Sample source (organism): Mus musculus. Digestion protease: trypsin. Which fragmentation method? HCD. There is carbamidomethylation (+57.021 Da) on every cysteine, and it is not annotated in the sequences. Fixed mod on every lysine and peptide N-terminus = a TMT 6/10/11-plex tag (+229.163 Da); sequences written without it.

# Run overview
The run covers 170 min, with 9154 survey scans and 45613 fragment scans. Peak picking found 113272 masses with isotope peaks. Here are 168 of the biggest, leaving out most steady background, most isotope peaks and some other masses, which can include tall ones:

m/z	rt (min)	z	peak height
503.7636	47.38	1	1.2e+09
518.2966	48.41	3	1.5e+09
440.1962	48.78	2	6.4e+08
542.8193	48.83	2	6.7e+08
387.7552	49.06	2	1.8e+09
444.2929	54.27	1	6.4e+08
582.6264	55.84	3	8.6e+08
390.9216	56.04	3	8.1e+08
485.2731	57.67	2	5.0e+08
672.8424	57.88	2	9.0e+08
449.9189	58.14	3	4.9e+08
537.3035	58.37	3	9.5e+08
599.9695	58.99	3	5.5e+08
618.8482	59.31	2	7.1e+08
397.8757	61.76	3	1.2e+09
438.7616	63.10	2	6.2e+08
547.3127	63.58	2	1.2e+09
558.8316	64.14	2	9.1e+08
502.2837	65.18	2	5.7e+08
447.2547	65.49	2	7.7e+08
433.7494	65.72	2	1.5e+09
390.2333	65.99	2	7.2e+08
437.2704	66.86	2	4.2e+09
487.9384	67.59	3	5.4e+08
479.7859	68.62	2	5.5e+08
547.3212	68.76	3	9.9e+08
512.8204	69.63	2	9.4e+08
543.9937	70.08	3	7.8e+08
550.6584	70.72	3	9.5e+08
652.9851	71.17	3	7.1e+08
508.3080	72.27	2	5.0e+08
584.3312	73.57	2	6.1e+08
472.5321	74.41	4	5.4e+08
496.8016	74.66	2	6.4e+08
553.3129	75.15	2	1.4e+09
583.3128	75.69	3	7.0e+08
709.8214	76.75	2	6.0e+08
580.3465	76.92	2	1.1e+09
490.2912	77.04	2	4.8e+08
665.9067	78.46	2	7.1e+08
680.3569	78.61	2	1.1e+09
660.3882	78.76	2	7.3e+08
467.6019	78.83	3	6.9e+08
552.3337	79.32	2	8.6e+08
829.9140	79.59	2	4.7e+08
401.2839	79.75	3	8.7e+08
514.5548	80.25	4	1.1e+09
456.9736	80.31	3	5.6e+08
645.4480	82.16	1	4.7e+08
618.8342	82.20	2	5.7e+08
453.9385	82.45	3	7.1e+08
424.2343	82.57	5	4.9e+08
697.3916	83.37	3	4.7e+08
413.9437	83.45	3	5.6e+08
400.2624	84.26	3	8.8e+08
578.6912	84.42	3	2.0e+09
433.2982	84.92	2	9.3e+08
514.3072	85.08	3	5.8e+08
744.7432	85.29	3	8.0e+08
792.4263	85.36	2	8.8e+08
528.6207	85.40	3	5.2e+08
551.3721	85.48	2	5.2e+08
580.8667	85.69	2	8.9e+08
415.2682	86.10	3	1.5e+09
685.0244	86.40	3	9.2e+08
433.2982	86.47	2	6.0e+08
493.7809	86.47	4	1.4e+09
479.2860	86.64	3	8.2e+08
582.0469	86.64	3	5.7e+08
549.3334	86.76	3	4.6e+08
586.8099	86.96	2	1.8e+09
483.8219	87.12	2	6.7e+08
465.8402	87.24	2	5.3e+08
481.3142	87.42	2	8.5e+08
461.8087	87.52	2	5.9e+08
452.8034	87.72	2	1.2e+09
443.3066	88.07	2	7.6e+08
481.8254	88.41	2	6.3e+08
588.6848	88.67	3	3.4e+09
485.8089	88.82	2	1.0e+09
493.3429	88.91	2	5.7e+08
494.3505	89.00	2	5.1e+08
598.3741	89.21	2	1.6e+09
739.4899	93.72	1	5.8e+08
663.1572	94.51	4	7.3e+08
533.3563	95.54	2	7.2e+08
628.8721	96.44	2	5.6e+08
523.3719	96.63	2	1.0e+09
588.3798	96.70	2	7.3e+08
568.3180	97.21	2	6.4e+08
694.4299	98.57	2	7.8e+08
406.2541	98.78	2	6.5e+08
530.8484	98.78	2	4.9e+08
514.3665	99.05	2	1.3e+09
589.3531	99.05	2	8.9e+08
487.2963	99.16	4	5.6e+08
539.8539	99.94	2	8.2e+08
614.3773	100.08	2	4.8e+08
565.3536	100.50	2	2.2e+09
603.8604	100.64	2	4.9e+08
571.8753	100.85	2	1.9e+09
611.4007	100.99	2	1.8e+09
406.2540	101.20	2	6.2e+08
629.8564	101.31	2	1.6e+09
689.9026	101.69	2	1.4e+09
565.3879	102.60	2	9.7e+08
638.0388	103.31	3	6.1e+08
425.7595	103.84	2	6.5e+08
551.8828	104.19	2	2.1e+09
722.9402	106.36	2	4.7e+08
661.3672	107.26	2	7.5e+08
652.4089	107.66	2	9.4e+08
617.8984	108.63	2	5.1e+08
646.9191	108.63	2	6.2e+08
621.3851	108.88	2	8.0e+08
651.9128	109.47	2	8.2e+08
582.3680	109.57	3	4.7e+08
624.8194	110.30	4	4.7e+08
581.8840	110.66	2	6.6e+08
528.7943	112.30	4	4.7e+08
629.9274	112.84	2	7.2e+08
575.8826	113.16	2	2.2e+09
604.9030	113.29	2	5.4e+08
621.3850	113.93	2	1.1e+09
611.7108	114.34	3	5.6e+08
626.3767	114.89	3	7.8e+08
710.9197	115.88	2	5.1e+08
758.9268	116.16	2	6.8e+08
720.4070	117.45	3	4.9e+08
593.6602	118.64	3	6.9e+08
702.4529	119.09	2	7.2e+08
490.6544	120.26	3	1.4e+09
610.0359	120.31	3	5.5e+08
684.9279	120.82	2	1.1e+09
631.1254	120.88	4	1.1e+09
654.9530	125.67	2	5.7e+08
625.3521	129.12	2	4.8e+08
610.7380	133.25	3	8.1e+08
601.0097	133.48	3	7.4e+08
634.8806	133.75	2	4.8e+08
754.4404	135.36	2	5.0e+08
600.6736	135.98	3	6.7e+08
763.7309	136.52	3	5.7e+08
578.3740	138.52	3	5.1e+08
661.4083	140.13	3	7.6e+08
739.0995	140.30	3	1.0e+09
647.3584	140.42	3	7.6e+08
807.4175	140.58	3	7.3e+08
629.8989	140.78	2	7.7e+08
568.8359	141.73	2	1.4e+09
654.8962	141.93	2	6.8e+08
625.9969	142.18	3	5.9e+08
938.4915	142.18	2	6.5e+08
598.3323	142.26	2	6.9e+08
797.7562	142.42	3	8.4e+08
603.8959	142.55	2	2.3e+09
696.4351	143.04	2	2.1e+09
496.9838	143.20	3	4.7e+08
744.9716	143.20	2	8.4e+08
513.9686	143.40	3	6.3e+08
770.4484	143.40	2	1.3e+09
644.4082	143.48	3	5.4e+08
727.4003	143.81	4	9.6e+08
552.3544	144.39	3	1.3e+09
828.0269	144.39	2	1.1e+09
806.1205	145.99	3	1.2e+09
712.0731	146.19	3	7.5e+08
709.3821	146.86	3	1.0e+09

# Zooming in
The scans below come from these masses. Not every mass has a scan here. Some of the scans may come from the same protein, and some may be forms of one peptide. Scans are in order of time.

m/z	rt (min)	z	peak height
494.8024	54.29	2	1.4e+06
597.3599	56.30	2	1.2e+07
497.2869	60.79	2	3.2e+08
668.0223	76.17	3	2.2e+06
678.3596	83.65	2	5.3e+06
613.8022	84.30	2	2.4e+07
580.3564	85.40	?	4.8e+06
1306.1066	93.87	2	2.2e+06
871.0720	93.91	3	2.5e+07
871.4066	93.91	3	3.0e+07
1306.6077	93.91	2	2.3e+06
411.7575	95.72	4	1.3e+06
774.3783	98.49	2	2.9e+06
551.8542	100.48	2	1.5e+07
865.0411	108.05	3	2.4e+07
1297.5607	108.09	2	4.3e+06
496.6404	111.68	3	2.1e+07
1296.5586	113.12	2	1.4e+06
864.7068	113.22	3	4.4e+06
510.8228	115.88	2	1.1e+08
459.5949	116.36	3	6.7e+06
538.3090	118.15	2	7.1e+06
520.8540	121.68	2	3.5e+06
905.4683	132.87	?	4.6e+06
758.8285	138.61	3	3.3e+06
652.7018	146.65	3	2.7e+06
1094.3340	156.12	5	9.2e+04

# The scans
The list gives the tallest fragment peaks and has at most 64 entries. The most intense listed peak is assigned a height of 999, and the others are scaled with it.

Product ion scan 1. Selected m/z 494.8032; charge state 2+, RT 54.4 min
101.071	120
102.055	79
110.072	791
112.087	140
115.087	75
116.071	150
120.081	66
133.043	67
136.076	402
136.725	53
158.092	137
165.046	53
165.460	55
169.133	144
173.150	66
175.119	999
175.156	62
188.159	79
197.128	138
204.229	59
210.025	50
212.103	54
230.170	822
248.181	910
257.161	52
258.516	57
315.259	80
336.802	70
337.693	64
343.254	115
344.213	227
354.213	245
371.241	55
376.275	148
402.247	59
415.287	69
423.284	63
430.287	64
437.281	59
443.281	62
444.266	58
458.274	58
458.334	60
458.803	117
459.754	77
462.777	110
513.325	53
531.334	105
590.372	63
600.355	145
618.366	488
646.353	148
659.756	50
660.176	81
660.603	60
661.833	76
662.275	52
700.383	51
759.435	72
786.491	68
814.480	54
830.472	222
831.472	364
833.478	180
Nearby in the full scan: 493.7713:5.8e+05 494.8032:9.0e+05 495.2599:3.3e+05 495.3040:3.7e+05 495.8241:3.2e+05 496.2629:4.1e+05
Rank 1: LSTSPVR
P(correct): 98%
Not ruled out: none
Fragment assignments:
mz,ion
112.087,immonium R-NH3
158.092,y1-NH3
175.119,y1
230.170,tag ion
257.161,y2-NH3
315.259,a1
343.254,b1
354.213,y3-NH3
371.241,y3
430.287,b2
458.274,y4
513.325,b3-H2O
531.334,b3
590.372,a4
600.355,b4-H2O
618.366,b4
646.353,y6
786.491,a6
814.480,b6

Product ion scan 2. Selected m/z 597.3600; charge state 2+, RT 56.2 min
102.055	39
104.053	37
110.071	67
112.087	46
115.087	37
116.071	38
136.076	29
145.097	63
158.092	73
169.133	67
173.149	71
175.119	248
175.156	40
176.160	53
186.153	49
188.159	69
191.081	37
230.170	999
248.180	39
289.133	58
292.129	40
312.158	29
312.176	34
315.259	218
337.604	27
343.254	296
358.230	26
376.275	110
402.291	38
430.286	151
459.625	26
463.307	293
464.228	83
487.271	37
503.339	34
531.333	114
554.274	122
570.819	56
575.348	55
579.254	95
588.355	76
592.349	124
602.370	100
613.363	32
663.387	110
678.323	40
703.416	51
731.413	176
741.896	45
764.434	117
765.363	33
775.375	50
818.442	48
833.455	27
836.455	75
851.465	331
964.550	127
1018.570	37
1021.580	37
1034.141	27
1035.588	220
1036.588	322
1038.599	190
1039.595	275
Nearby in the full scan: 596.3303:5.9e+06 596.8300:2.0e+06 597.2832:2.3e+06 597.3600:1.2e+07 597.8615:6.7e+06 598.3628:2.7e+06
Rank 1: LSTAESK
P(correct): 99%
Not ruled out: none
Fragment assignments:
mz,ion
102.055,immonium E
230.170,tag ion
315.259,a1
343.254,b1
376.275,y1
402.291,a2
430.286,b2
463.307,y2
503.339,a3
531.333,b3
588.355,p-H2O++
592.349,y3
602.370,b4
663.387,y4
703.416,a5
731.413,b5
764.434,y5
818.442,b6
833.455,y6-H2O
851.465,y6

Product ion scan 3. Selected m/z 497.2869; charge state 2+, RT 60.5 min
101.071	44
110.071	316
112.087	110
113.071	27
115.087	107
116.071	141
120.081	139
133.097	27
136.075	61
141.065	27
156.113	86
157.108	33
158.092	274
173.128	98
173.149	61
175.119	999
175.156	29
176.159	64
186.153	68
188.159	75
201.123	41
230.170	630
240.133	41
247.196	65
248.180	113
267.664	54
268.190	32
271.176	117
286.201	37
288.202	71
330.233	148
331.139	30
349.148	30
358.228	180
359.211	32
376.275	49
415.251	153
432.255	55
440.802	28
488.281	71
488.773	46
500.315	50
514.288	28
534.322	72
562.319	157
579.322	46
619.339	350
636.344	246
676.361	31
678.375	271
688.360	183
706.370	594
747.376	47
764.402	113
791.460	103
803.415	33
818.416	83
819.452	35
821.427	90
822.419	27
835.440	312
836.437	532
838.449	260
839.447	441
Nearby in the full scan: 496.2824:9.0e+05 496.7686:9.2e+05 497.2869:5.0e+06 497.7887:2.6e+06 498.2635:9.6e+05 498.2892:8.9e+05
Rank 1: QGFGSIR
P(correct): 80%
Not ruled out: QGFGSLR - 20%
I/L variants: identical fragment masses.
Fragment assignments under the best match:
mz,ion
101.071,immonium Q
112.087,immonium R-NH3
120.081,immonium F
157.108,y1-H2O
158.092,y1-NH3
173.128,SI-CO internal
175.119,y1
201.123,SI internal
230.170,tag ion
271.176,y2-NH3
288.202,y2
330.233,a1
349.148,GFGS internal
358.228,b1
415.251,b2
432.255,y4
488.281,p-H2O++
488.773,p-NH3++
534.322,a3
562.319,b3
579.322,y5
619.339,b4
636.344,y6
678.375,a5
688.360,b5-H2O
706.370,b5
791.460,a6
819.452,b6

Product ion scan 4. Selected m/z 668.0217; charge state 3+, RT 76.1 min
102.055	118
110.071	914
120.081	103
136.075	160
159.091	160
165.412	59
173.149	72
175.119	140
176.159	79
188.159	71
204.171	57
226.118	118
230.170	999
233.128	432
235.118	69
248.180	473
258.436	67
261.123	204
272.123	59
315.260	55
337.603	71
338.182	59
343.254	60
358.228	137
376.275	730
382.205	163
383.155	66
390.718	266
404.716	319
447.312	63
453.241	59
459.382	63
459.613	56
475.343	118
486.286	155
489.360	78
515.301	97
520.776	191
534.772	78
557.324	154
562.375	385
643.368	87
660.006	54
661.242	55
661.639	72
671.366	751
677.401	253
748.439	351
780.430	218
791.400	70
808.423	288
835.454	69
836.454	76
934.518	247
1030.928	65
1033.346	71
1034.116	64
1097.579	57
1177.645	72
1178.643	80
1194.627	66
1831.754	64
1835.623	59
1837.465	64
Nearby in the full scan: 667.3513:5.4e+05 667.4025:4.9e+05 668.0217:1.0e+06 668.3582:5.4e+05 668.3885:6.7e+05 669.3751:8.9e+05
Rank 1: QQANHPYWADSVK
P(correct): 99%
Not ruled out: none
Fragment assignments:
mz,ion
110.071,immonium H
136.075,immonium Y
159.091,immonium W
230.170,tag ion
233.128,PY-CO internal
235.118,HP internal
261.123,PY internal
358.228,b1
376.275,y1
404.716,b5++
453.241,b6++
475.343,y2
486.286,b2
534.772,b7++
557.324,b3
562.375,y3
643.368,a4
671.366,b4
677.401,y4
748.439,y5
780.430,a5
791.400,b5-NH3
808.423,b5
934.518,y6
1097.579,y7
1194.627,y8

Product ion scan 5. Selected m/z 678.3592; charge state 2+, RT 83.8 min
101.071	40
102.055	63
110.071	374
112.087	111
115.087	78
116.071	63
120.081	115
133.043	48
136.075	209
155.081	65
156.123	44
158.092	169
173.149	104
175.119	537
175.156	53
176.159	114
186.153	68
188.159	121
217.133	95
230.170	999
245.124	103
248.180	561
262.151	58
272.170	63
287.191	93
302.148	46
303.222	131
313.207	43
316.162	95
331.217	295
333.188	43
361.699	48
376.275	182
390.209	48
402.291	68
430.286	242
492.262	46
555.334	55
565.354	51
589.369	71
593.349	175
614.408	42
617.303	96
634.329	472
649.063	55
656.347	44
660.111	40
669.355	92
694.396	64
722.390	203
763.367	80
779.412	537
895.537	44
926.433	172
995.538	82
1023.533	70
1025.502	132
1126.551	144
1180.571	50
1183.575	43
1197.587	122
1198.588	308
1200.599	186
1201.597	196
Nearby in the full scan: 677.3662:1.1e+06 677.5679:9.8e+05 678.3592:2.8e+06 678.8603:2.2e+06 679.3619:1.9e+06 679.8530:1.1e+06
Rank 1: TVYEGPFASR
P(correct): 99%
Not ruled out: none
Fragment assignments:
mz,ion
102.055,immonium E
112.087,immonium R-NH3
120.081,immonium F
136.075,immonium Y
155.081,GP internal
158.092,y1-NH3
175.119,y1
230.170,tag ion
245.124,y2-NH3
262.151,y2
302.148,GPF internal
303.222,a1
316.162,y3-NH3
331.217,b1
333.188,y3
402.291,a2
430.286,b2
565.354,a3
593.349,b3
617.303,y6-NH3
634.329,y6
669.355,p-H2O++
694.396,a4
722.390,b4
763.367,y7
779.412,b5
926.433,y8
995.538,a7
1023.533,b7
1025.502,y9

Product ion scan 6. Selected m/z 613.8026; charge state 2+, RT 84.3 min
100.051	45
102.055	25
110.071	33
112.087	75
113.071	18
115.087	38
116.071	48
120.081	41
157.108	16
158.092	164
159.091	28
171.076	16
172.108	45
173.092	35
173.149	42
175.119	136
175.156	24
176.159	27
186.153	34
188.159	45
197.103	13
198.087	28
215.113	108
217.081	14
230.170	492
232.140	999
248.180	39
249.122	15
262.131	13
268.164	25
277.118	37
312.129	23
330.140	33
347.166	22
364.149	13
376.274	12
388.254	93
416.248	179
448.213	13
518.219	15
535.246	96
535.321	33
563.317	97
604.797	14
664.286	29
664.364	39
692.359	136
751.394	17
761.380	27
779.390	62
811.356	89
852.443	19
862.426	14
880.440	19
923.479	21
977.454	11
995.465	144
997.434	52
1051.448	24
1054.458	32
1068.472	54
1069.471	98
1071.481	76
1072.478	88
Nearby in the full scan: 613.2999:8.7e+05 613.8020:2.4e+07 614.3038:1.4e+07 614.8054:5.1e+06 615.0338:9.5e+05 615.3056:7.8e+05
Rank 1: WFESTDGR
P(correct): 99%
Not ruled out: none
Fragment assignments:
mz,ion
102.055,immonium E
112.087,immonium R-NH3
120.081,immonium F
157.108,y1-H2O
158.092,y1-NH3
159.091,immonium W
175.119,y1
215.113,y2-NH3
217.081,ES internal
230.170,tag ion
232.140,y2
249.122,FE-CO internal
277.118,FE internal
330.140,y3-NH3
347.166,y3
364.149,FES internal
388.254,a1
416.248,b1
448.213,y4
518.219,y5-NH3
535.246,y5
535.321,a2
563.317,b2
604.797,p-H2O++
664.286,y6
664.364,a3
692.359,b3
751.394,a4
761.380,b4-H2O
779.390,b4
811.356,y7
852.443,a5
862.426,b5-H2O
880.440,b5
977.454,b6-H2O
995.465,b6

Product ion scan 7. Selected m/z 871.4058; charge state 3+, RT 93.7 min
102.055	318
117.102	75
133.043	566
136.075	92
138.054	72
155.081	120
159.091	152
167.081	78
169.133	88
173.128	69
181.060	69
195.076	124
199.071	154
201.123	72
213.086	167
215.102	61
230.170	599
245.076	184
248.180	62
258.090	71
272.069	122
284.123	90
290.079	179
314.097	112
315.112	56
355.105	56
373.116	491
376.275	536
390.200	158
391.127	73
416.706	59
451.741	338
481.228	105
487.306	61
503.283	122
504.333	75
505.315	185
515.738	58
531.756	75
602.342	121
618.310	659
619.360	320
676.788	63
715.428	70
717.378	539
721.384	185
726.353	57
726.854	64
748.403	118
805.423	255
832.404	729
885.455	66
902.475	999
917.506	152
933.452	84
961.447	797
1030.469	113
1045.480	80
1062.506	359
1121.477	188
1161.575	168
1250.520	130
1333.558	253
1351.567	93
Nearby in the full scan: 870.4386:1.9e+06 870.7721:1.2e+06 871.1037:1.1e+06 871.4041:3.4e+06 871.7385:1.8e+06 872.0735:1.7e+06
Rank 1: CLDVDECETVVCPGENEK with an M+1 precursor
P(correct): 99%
Not ruled out: none
Fragment assignments:
mz,ion
102.055,immonium E
133.043,immonium C(cam)
155.081,PG internal
173.128,TV-CO internal
201.123,TV internal
215.102,DV internal
230.170,tag ion
245.076,DE internal
258.090,CP internal
272.069,EC-H2O internal
284.123,PGE internal
290.079,EC internal
315.112,CPG internal
373.116,CET-H2O internal
376.275,y1
390.200,b1
391.127,CET internal
451.741,y6++
487.306,y2-H2O
503.283,b2
505.315,y2
531.756,y7++
618.310,b3
619.360,y3
717.378,b4
748.403,y4
805.423,y5
832.404,b5
885.455,y6-NH3
902.475,y6
933.452,a6
961.447,b6
1045.480,y7-NH3
1062.506,y7
1121.477,b7
1161.575,y8
1250.520,b8
1333.558,b9-H2O
1351.567,b9

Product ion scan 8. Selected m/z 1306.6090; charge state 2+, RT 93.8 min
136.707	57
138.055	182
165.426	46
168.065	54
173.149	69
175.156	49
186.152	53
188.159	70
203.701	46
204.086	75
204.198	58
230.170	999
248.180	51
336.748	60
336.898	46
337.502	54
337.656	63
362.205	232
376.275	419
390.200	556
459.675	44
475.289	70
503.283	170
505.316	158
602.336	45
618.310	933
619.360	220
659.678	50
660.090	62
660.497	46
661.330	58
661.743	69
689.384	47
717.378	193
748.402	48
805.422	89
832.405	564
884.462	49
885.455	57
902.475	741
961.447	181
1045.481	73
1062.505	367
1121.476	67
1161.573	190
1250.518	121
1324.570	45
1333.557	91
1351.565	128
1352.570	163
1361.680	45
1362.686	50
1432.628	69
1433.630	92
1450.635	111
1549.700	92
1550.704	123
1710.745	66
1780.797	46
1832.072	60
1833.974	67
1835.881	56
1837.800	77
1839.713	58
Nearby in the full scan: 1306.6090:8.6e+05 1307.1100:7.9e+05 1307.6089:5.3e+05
Rank 1: CLDVDECETVVCPGENEK with an M+1 precursor
P(correct): 99%
Not ruled out: none
Fragment assignments:
mz,ion
230.170,tag ion
362.205,a1
376.275,y1
390.200,b1
475.289,a2
503.283,b2
505.316,y2
602.336,y3-NH3
618.310,b3
619.360,y3
689.384,a4
717.378,b4
748.402,y4
805.422,y5
832.405,b5
884.462,y6-H2O
885.455,y6-NH3
902.475,y6
961.447,b6
1045.481,y7-NH3
1062.505,y7
1121.476,b7
1161.573,y8
1250.518,b8
1333.557,b9-H2O
1351.565,b9
1352.570,b9 13C
1361.680,y10
1362.686,y10 13C
1432.628,b10-H2O
1433.630,b10-H2O 13C
1450.635,b10
1549.700,b11
1550.704,b11 13C

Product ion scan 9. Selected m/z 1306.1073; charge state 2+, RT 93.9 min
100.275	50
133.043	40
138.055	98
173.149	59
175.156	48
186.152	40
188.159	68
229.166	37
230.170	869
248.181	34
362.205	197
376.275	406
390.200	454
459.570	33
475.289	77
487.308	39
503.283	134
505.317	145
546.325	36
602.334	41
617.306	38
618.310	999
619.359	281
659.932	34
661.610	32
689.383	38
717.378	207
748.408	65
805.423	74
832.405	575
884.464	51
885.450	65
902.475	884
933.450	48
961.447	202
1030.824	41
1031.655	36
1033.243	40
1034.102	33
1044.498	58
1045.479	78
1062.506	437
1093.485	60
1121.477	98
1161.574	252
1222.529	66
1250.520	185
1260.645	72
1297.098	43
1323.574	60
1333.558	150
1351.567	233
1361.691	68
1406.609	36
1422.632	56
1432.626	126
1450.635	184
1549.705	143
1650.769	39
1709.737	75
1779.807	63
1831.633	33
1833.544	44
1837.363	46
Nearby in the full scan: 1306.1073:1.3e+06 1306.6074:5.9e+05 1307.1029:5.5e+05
Rank 1: CLDVDECETVVCPGENEK
P(correct): 99%
Not ruled out: none
Fragment assignments:
mz,ion
133.043,immonium C(cam)
230.170,tag ion
362.205,a1
376.275,y1
390.200,b1
475.289,a2
487.308,y2-H2O
503.283,b2
505.317,y2
602.334,y3-NH3
618.310,b3
619.359,y3
689.383,a4
717.378,b4
748.408,y4
805.423,y5
832.405,b5
884.464,y6-H2O
885.450,y6-NH3
902.475,y6
933.450,a6
961.447,b6
1044.498,y7-H2O
1045.479,y7-NH3
1062.506,y7
1093.485,a7
1121.477,b7
1161.574,y8
1222.529,a8
1250.520,b8
1260.645,y9
1297.098,p-H2O++
1323.574,a9
1333.558,b9-H2O
1351.567,b9
1361.691,y10
1422.632,a10
1432.626,b10-H2O
1450.635,b10
1549.705,b11
1650.769,y12
1709.737,b12
1779.807,y13

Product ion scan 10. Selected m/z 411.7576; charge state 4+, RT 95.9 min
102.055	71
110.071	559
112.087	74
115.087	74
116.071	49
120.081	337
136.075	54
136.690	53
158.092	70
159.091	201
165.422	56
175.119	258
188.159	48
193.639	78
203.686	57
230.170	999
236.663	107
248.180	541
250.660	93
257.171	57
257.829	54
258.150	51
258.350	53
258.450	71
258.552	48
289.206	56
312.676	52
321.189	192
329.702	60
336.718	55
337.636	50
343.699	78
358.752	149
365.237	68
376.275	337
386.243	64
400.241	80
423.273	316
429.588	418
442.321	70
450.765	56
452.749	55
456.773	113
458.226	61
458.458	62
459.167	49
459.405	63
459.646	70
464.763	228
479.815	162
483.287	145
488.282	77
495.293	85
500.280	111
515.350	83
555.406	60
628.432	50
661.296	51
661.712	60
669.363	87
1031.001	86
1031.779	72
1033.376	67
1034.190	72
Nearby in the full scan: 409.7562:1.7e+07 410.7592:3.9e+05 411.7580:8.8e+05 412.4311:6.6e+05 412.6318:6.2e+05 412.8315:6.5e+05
Rank 1: RNWIEALRK
P(correct): 99%
Not ruled out: none
Fragment assignments:
mz,ion
102.055,immonium E
112.087,immonium R-NH3
159.091,immonium W
193.639,b1++
230.170,tag ion
250.660,b2++
343.699,b3++
358.752,y4++
376.275,y1
400.241,b4++
423.273,y5++
464.763,b5++
479.815,y6++
483.287,b2-NH3
500.280,b6++
515.350,y2-NH3
628.432,y3-NH3
669.363,b3-NH3

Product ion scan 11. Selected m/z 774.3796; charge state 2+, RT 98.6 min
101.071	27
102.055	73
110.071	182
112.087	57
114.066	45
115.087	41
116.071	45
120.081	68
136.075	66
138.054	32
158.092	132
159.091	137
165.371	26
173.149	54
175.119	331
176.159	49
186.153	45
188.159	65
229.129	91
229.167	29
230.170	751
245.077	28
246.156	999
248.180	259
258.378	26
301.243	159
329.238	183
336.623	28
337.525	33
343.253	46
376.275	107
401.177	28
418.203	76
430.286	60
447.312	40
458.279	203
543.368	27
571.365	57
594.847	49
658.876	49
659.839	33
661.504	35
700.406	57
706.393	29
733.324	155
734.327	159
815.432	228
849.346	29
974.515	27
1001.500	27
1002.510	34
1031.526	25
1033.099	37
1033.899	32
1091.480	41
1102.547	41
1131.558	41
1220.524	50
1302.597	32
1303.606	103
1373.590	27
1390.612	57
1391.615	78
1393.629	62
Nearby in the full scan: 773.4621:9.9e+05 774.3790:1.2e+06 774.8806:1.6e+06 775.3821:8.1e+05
Rank 1: VELEDWEGN[+0.9840]AR
P(correct): 99%
Not ruled out: none
Fragment assignments:
mz,ion
102.055,immonium E
112.087,immonium R-NH3
158.092,y1-NH3
159.091,immonium W
175.119,y1
229.129,y2-NH3
230.170,tag ion
245.077,ED internal
246.156,y2
301.243,a1
329.238,b1
401.177,y4-NH3
418.203,y4
430.286,a2
458.279,b2
543.368,a3
571.365,b3
700.406,b4
733.324,y6
815.432,b5
1302.597,b9

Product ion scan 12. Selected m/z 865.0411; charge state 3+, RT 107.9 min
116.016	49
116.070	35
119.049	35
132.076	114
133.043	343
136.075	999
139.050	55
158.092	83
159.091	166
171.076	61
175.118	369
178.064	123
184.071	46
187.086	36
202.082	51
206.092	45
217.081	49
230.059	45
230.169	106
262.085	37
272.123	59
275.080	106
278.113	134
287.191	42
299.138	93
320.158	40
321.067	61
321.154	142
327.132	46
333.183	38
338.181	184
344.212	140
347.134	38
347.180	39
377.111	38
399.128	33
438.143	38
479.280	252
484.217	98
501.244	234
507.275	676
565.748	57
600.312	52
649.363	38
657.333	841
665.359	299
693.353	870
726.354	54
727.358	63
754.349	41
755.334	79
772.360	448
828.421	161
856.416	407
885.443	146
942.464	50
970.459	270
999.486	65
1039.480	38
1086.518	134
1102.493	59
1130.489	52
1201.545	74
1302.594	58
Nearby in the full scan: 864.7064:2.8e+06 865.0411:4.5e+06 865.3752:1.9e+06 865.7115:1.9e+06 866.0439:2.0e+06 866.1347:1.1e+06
Rank 1: GGYWYNCCTDSNLN[+0.9840]GVYYR with an M+1 precursor
P(correct): 90%
Not ruled out: none
Fragment assignments:
mz,ion
133.043,immonium C(cam)
136.075,immonium Y
158.092,y1-NH3
159.091,immonium W
175.118,y1
184.071,SN-H2O internal
202.082,SN internal
217.081,TD internal
230.169,tag ion
262.085,CT internal
272.123,N[+0.9840]GV internal
275.080,NC internal
278.113,YN internal
287.191,b1
299.138,YY-CO internal
320.158,GVY internal
321.067,CC internal
321.154,y2-NH3
327.132,YY internal
338.181,y2
344.212,b2
377.111,CTD internal
438.143,YNC internal
479.280,a3
484.217,y3-NH3
501.244,y3
507.275,b3
600.312,y4
657.333,y5
665.359,a4
693.353,b4
755.334,y6-NH3
772.360,y6
828.421,a5
856.416,b5
885.443,y7
942.464,a6
970.459,b6
999.486,y8
1086.518,y9
1102.493,a7
1130.489,b7
1201.545,y10
1302.594,y11

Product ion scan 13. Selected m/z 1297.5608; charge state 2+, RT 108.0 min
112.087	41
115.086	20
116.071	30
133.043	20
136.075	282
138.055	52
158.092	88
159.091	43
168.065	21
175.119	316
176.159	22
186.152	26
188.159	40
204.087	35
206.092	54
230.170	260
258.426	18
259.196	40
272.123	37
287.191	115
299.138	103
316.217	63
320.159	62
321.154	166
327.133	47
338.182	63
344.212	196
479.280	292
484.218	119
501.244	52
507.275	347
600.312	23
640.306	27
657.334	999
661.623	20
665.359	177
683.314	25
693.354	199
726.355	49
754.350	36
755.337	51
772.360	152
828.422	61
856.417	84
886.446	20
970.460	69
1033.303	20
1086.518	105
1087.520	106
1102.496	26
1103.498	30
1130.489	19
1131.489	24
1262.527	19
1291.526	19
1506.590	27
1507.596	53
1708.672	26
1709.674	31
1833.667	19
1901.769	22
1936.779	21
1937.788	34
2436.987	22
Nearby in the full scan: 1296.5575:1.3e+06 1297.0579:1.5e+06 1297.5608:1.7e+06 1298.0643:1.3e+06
Rank 1: GGYWYNCCTDSNLN[+0.9840]GVYYR with an M+2 precursor
P(correct): 90%
Not ruled out: none
Fragment assignments:
mz,ion
112.087,immonium R-NH3
133.043,immonium C(cam)
136.075,immonium Y
158.092,y1-NH3
159.091,immonium W
175.119,y1
230.170,tag ion
259.196,a1
272.123,N[+0.9840]GV internal
287.191,b1
299.138,YY-CO internal
316.217,a2
320.159,GVY internal
321.154,y2-NH3
327.133,YY internal
338.182,y2
344.212,b2
479.280,a3
484.218,y3-NH3
501.244,y3
507.275,b3
600.312,y4
640.306,y5-NH3
657.334,y5
665.359,a4
693.354,b4
755.337,y6-NH3
772.360,y6
828.422,a5
856.417,b5
970.460,b6
1086.518,y9
1087.520,y9 13C
1102.496,a7
1103.498,a7 13C
1130.489,b7
1131.489,b7 13C
1506.590,b10
1507.596,b10 13C

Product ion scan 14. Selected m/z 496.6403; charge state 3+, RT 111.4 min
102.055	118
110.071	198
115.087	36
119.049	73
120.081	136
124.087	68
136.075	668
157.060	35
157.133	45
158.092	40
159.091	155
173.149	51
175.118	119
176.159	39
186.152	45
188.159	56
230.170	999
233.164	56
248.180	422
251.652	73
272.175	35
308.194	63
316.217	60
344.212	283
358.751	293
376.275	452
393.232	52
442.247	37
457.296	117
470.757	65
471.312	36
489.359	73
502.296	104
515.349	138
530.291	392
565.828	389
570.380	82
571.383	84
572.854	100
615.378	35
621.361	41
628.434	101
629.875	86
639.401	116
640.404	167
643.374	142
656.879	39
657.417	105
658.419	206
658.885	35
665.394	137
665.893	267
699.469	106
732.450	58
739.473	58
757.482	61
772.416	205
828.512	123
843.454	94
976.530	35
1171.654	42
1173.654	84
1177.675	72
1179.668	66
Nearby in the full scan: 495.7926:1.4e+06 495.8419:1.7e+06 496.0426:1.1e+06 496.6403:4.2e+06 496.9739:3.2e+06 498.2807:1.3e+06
Rank 1: NWIEALRK
P(correct): 99%
Not ruled out: none
Fragment assignments:
mz,ion
102.055,immonium E
159.091,immonium W
230.170,tag ion
316.217,a1
344.212,b1
358.751,y4++
376.275,y1
502.296,a2
515.349,y2-NH3
530.291,b2
572.854,y7++
615.378,a3
628.434,y3-NH3
643.374,b3
699.469,y4-NH3
772.416,b4
828.512,y5-NH3
843.454,b5

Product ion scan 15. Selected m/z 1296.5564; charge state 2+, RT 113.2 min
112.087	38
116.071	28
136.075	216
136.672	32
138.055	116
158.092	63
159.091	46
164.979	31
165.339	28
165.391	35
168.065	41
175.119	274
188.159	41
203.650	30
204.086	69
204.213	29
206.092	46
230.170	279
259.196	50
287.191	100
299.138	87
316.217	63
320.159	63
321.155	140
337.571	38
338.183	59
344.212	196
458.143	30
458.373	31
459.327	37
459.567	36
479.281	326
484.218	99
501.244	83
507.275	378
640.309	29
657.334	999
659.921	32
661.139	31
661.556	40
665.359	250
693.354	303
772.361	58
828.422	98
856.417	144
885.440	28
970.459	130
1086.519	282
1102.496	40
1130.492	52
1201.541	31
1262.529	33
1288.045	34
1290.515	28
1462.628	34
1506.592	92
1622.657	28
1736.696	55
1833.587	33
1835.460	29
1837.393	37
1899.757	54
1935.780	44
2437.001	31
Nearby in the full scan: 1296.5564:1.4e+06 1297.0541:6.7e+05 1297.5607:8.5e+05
Rank 1: GGYWYNCCTDSNLN[+0.9840]GVYYR
P(correct): 99%
Not ruled out: none
Fragment assignments:
mz,ion
112.087,immonium R-NH3
136.075,immonium Y
158.092,y1-NH3
159.091,immonium W
175.119,y1
230.170,tag ion
259.196,a1
287.191,b1
316.217,a2
320.159,GVY internal
321.155,y2-NH3
338.183,y2
344.212,b2
479.281,a3
484.218,y3-NH3
501.244,y3
507.275,b3
640.309,y5-NH3
657.334,y5
665.359,a4
693.354,b4
772.361,y6
828.422,a5
856.417,b5
885.440,y7
970.459,b6
1086.519,y9
1102.496,a7
1130.492,b7
1201.541,y10
1262.529,a8
1288.045,p-NH3++
1290.515,b8
1462.628,y12
1506.592,b10
1622.657,y13
1736.696,y14
1899.757,y15
1935.780,b14

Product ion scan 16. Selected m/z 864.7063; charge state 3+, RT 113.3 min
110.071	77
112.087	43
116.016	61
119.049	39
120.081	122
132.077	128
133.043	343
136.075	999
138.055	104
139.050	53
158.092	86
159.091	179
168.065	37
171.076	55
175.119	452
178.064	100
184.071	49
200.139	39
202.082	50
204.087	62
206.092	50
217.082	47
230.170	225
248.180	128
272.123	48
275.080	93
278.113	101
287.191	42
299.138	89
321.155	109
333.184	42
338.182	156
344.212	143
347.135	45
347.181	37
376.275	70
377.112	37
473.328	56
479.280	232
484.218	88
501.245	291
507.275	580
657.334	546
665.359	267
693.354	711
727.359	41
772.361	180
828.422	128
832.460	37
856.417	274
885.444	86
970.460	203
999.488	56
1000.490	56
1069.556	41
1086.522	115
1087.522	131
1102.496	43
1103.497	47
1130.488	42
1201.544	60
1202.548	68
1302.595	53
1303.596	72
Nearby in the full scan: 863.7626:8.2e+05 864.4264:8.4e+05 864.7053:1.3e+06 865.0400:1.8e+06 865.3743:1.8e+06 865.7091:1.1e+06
The same neutral mass as scan 15, in a different charge state and at about the same time. Shared peaks include that scan's y1, y2, y3, y5, y6, y7, y9 and y10.
Rank 1: GGYWYNCCTDSNLN[+0.9840]GVYYR
P(correct): 99%
Not ruled out: none
Fragment assignments:
mz,ion
112.087,immonium R-NH3
133.043,immonium C(cam)
136.075,immonium Y
158.092,y1-NH3
159.091,immonium W
175.119,y1
184.071,SN-H2O internal
202.082,SN internal
217.082,TD internal
230.170,tag ion
272.123,N[+0.9840]GV internal
275.080,NC internal
278.113,YN internal
287.191,b1
321.155,y2-NH3
338.182,y2
344.212,b2
377.112,CTD internal
479.280,a3
484.218,y3-NH3
501.245,y3
507.275,b3
657.334,y5
665.359,a4
693.354,b4
772.361,y6
828.422,a5
856.417,b5
885.444,y7
970.460,b6
999.488,y8
1000.490,y8 13C
1086.522,y9
1087.522,y9 13C
1102.496,a7
1103.497,a7 13C
1130.488,b7
1201.544,y10
1202.548,y10 13C
1302.595,y11
1303.596,y11 13C

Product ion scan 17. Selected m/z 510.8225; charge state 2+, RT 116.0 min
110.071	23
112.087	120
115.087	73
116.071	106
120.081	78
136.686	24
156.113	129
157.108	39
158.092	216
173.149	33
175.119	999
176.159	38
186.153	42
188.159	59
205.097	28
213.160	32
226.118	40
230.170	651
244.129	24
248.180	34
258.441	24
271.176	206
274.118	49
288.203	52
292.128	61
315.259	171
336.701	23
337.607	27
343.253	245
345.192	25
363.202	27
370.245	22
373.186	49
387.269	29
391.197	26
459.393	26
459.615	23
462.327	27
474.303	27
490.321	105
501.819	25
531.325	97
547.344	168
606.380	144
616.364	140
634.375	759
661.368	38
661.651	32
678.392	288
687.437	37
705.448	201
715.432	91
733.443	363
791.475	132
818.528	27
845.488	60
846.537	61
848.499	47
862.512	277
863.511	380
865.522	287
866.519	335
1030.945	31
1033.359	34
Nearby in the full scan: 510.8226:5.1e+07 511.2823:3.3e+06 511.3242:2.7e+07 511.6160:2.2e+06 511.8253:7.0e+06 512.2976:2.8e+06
Rank 1: LFGSVLR
P(correct): 99%
Not ruled out: none
Fragment assignments:
mz,ion
112.087,immonium R-NH3
120.081,immonium F
157.108,y1-H2O
158.092,y1-NH3
175.119,y1
205.097,FG internal
213.160,VL internal
226.118,GSV-H2O internal
230.170,tag ion
244.129,GSV internal
271.176,y2-NH3
274.118,FGS-H2O internal
288.203,y2
292.128,FGS internal
315.259,a1
343.253,b1
370.245,y3-NH3
387.269,y3
391.197,FGSV internal
462.327,a2
474.303,y4
490.321,b2
501.819,p-H2O++
531.325,y5
547.344,b3
606.380,a4
616.364,b4-H2O
634.375,b4
661.368,y6-NH3
678.392,y6
705.448,a5
715.432,b5-H2O
733.443,b5

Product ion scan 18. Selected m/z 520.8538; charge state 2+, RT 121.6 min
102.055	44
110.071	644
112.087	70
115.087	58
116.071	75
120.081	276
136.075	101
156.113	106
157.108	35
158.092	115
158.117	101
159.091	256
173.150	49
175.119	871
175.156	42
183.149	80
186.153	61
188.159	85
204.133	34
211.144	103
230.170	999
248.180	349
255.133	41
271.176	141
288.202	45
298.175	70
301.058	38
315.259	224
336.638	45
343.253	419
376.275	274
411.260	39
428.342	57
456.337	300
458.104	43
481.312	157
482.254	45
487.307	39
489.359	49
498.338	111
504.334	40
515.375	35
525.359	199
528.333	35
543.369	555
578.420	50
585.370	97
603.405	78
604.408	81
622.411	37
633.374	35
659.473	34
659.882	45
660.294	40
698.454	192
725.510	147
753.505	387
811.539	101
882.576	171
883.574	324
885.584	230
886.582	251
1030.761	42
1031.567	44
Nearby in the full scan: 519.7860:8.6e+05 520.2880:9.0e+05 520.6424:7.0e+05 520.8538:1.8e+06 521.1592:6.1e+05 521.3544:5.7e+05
Rank 1: LLSPLIR
P(correct): 95%
Not ruled out: none
Fragment assignments:
mz,ion
112.087,immonium R-NH3
157.108,y1-H2O
158.092,y1-NH3
175.119,y1
230.170,tag ion
271.176,y2-NH3
288.202,y2
298.175,LSP internal
315.259,a1
343.253,b1
411.260,LSPL internal
428.342,a2
456.337,b2
481.312,y4-NH3
498.338,y4
515.375,a3
525.359,b3-H2O
543.369,b3
585.370,y5
622.411,b4-H2O
698.454,y6
725.510,a5
753.505,b5

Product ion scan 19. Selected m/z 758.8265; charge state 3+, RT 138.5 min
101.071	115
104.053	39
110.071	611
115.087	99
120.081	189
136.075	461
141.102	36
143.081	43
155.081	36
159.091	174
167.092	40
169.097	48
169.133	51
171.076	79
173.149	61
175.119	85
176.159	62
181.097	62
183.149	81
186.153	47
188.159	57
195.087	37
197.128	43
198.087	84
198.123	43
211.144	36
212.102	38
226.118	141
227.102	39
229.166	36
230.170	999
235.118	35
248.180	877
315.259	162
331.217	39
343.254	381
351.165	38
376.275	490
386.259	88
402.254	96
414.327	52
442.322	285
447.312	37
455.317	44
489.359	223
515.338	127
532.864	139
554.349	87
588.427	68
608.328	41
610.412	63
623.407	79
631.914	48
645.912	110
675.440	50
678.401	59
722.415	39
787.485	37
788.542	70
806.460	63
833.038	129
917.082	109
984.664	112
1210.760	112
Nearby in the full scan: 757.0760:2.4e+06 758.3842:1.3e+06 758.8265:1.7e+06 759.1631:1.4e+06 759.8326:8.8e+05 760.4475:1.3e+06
Rank 1: IVPAPKPEPVSLVLK
P(correct): 99%
Not ruled out: none
Fragment assignments:
mz,ion
230.170,tag ion
315.259,a1
343.254,b1
376.275,y1
386.259,y5-NH3++
414.327,a2
442.322,b2
489.359,y2
532.864,b6++
588.427,y3
610.412,b4
623.407,PAPK internal
645.912,b8++
787.485,b11++
788.542,y5
833.038,y11++
917.082,y13++
984.664,y7
1210.760,y9

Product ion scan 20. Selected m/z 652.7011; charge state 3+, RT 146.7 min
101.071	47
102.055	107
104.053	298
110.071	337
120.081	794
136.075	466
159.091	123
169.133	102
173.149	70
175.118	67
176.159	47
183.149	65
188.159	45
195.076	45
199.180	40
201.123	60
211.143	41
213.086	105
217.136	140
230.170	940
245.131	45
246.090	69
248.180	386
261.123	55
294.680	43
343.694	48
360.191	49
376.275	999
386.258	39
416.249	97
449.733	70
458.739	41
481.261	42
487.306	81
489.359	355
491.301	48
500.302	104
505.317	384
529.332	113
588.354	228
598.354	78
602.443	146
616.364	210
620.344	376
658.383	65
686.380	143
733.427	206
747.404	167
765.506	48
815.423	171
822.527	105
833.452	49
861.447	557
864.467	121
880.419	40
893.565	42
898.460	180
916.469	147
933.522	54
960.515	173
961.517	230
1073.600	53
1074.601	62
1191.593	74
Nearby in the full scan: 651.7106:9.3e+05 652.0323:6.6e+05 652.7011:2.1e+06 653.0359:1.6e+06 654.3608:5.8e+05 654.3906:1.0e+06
Rank 1: VGGGWETFAGYLLK
P(correct): 99%
Not ruled out: none
Fragment assignments:
mz,ion
102.055,immonium E
120.081,immonium F
136.075,immonium Y
159.091,immonium W
230.170,tag ion
376.275,y1
386.258,b2
489.359,y2
500.302,b4
602.443,y3
658.383,a5
686.380,b5
765.506,y4
815.423,b6
822.527,y5
893.565,y6
898.460,b7-H2O
916.469,b7
1191.593,b10

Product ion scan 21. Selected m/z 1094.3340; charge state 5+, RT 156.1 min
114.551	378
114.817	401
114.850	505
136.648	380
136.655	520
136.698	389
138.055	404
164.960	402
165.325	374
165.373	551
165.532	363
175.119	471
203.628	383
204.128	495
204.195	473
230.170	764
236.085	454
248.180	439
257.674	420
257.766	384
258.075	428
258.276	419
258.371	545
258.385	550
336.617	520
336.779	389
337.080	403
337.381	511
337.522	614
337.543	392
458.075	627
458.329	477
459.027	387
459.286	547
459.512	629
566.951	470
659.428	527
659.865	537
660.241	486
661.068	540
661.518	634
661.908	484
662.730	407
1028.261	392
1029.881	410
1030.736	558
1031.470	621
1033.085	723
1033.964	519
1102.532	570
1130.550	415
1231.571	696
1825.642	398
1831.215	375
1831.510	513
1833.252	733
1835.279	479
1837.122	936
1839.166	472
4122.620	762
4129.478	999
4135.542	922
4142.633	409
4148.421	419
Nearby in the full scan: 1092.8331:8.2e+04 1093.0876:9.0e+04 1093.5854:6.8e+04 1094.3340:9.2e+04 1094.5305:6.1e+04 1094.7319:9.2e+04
Rank 1: no confident match

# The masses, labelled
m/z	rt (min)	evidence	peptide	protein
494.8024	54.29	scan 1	LSTSPVR	Epb41l3
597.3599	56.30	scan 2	LSTAESK	Angptl7
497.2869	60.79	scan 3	QGFGSIR (I or L uncertain)	Angptl7
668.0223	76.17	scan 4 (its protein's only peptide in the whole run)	QQANHPYWADSVK	Top3b (rests on one peptide)
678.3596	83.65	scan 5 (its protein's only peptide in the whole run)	TVYEGPFASR	Chuk (rests on one peptide)
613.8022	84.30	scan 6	WFESTDGR	Triobp
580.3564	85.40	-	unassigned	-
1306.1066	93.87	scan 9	CLDVDECETVVCPGENEK	Creld1
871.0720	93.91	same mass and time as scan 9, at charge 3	CLDVDECETVVCPGENEK	Creld1
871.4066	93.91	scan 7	CLDVDECETVVCPGENEK with an M+1 precursor	Creld1
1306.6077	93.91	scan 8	CLDVDECETVVCPGENEK with an M+1 precursor	Creld1
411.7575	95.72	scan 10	RNWIEALRK	Triobp
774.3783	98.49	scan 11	VELEDWEGN[+0.9840]AR	Angptl7
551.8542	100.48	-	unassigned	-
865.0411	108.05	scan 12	GGYWYNCCTDSNLN[+0.9840]GVYYR with an M+1 precursor	Angptl7
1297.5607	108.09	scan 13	GGYWYNCCTDSNLN[+0.9840]GVYYR with an M+2 precursor	Angptl7
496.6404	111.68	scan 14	NWIEALRK	Triobp
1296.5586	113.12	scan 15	GGYWYNCCTDSNLN[+0.9840]GVYYR	Angptl7
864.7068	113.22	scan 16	GGYWYNCCTDSNLN[+0.9840]GVYYR	Angptl7
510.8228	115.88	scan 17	LFGSVLR	Crtap
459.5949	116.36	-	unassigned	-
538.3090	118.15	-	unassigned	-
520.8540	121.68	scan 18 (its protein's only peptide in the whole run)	LLSPLIR	Gcfc2 (rests on one peptide)
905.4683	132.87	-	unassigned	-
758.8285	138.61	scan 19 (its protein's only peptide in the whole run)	IVPAPKPEPVSLVLK	Mlxip (rests on one peptide)
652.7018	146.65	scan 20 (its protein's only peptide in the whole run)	VGGGWETFAGYLLK	Gas2 (rests on one peptide)
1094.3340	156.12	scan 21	unassigned	-

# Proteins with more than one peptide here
- Scans 2, 3, 11, 12, 13, 15 and 16: 4 peptides of Angiopoietin-related protein 7 (Angptl7, Q8R1Q3). These scans cover residues 86-92, 184-190, 212-222 and 282-300 of its 337 residues.
- Scans 6, 10 and 14: 3 peptides of TRIO and F-actin-binding protein (Triobp, Q99KW3). These scans cover residues 1525-1533 and 1639-1646 of its 2014 residues.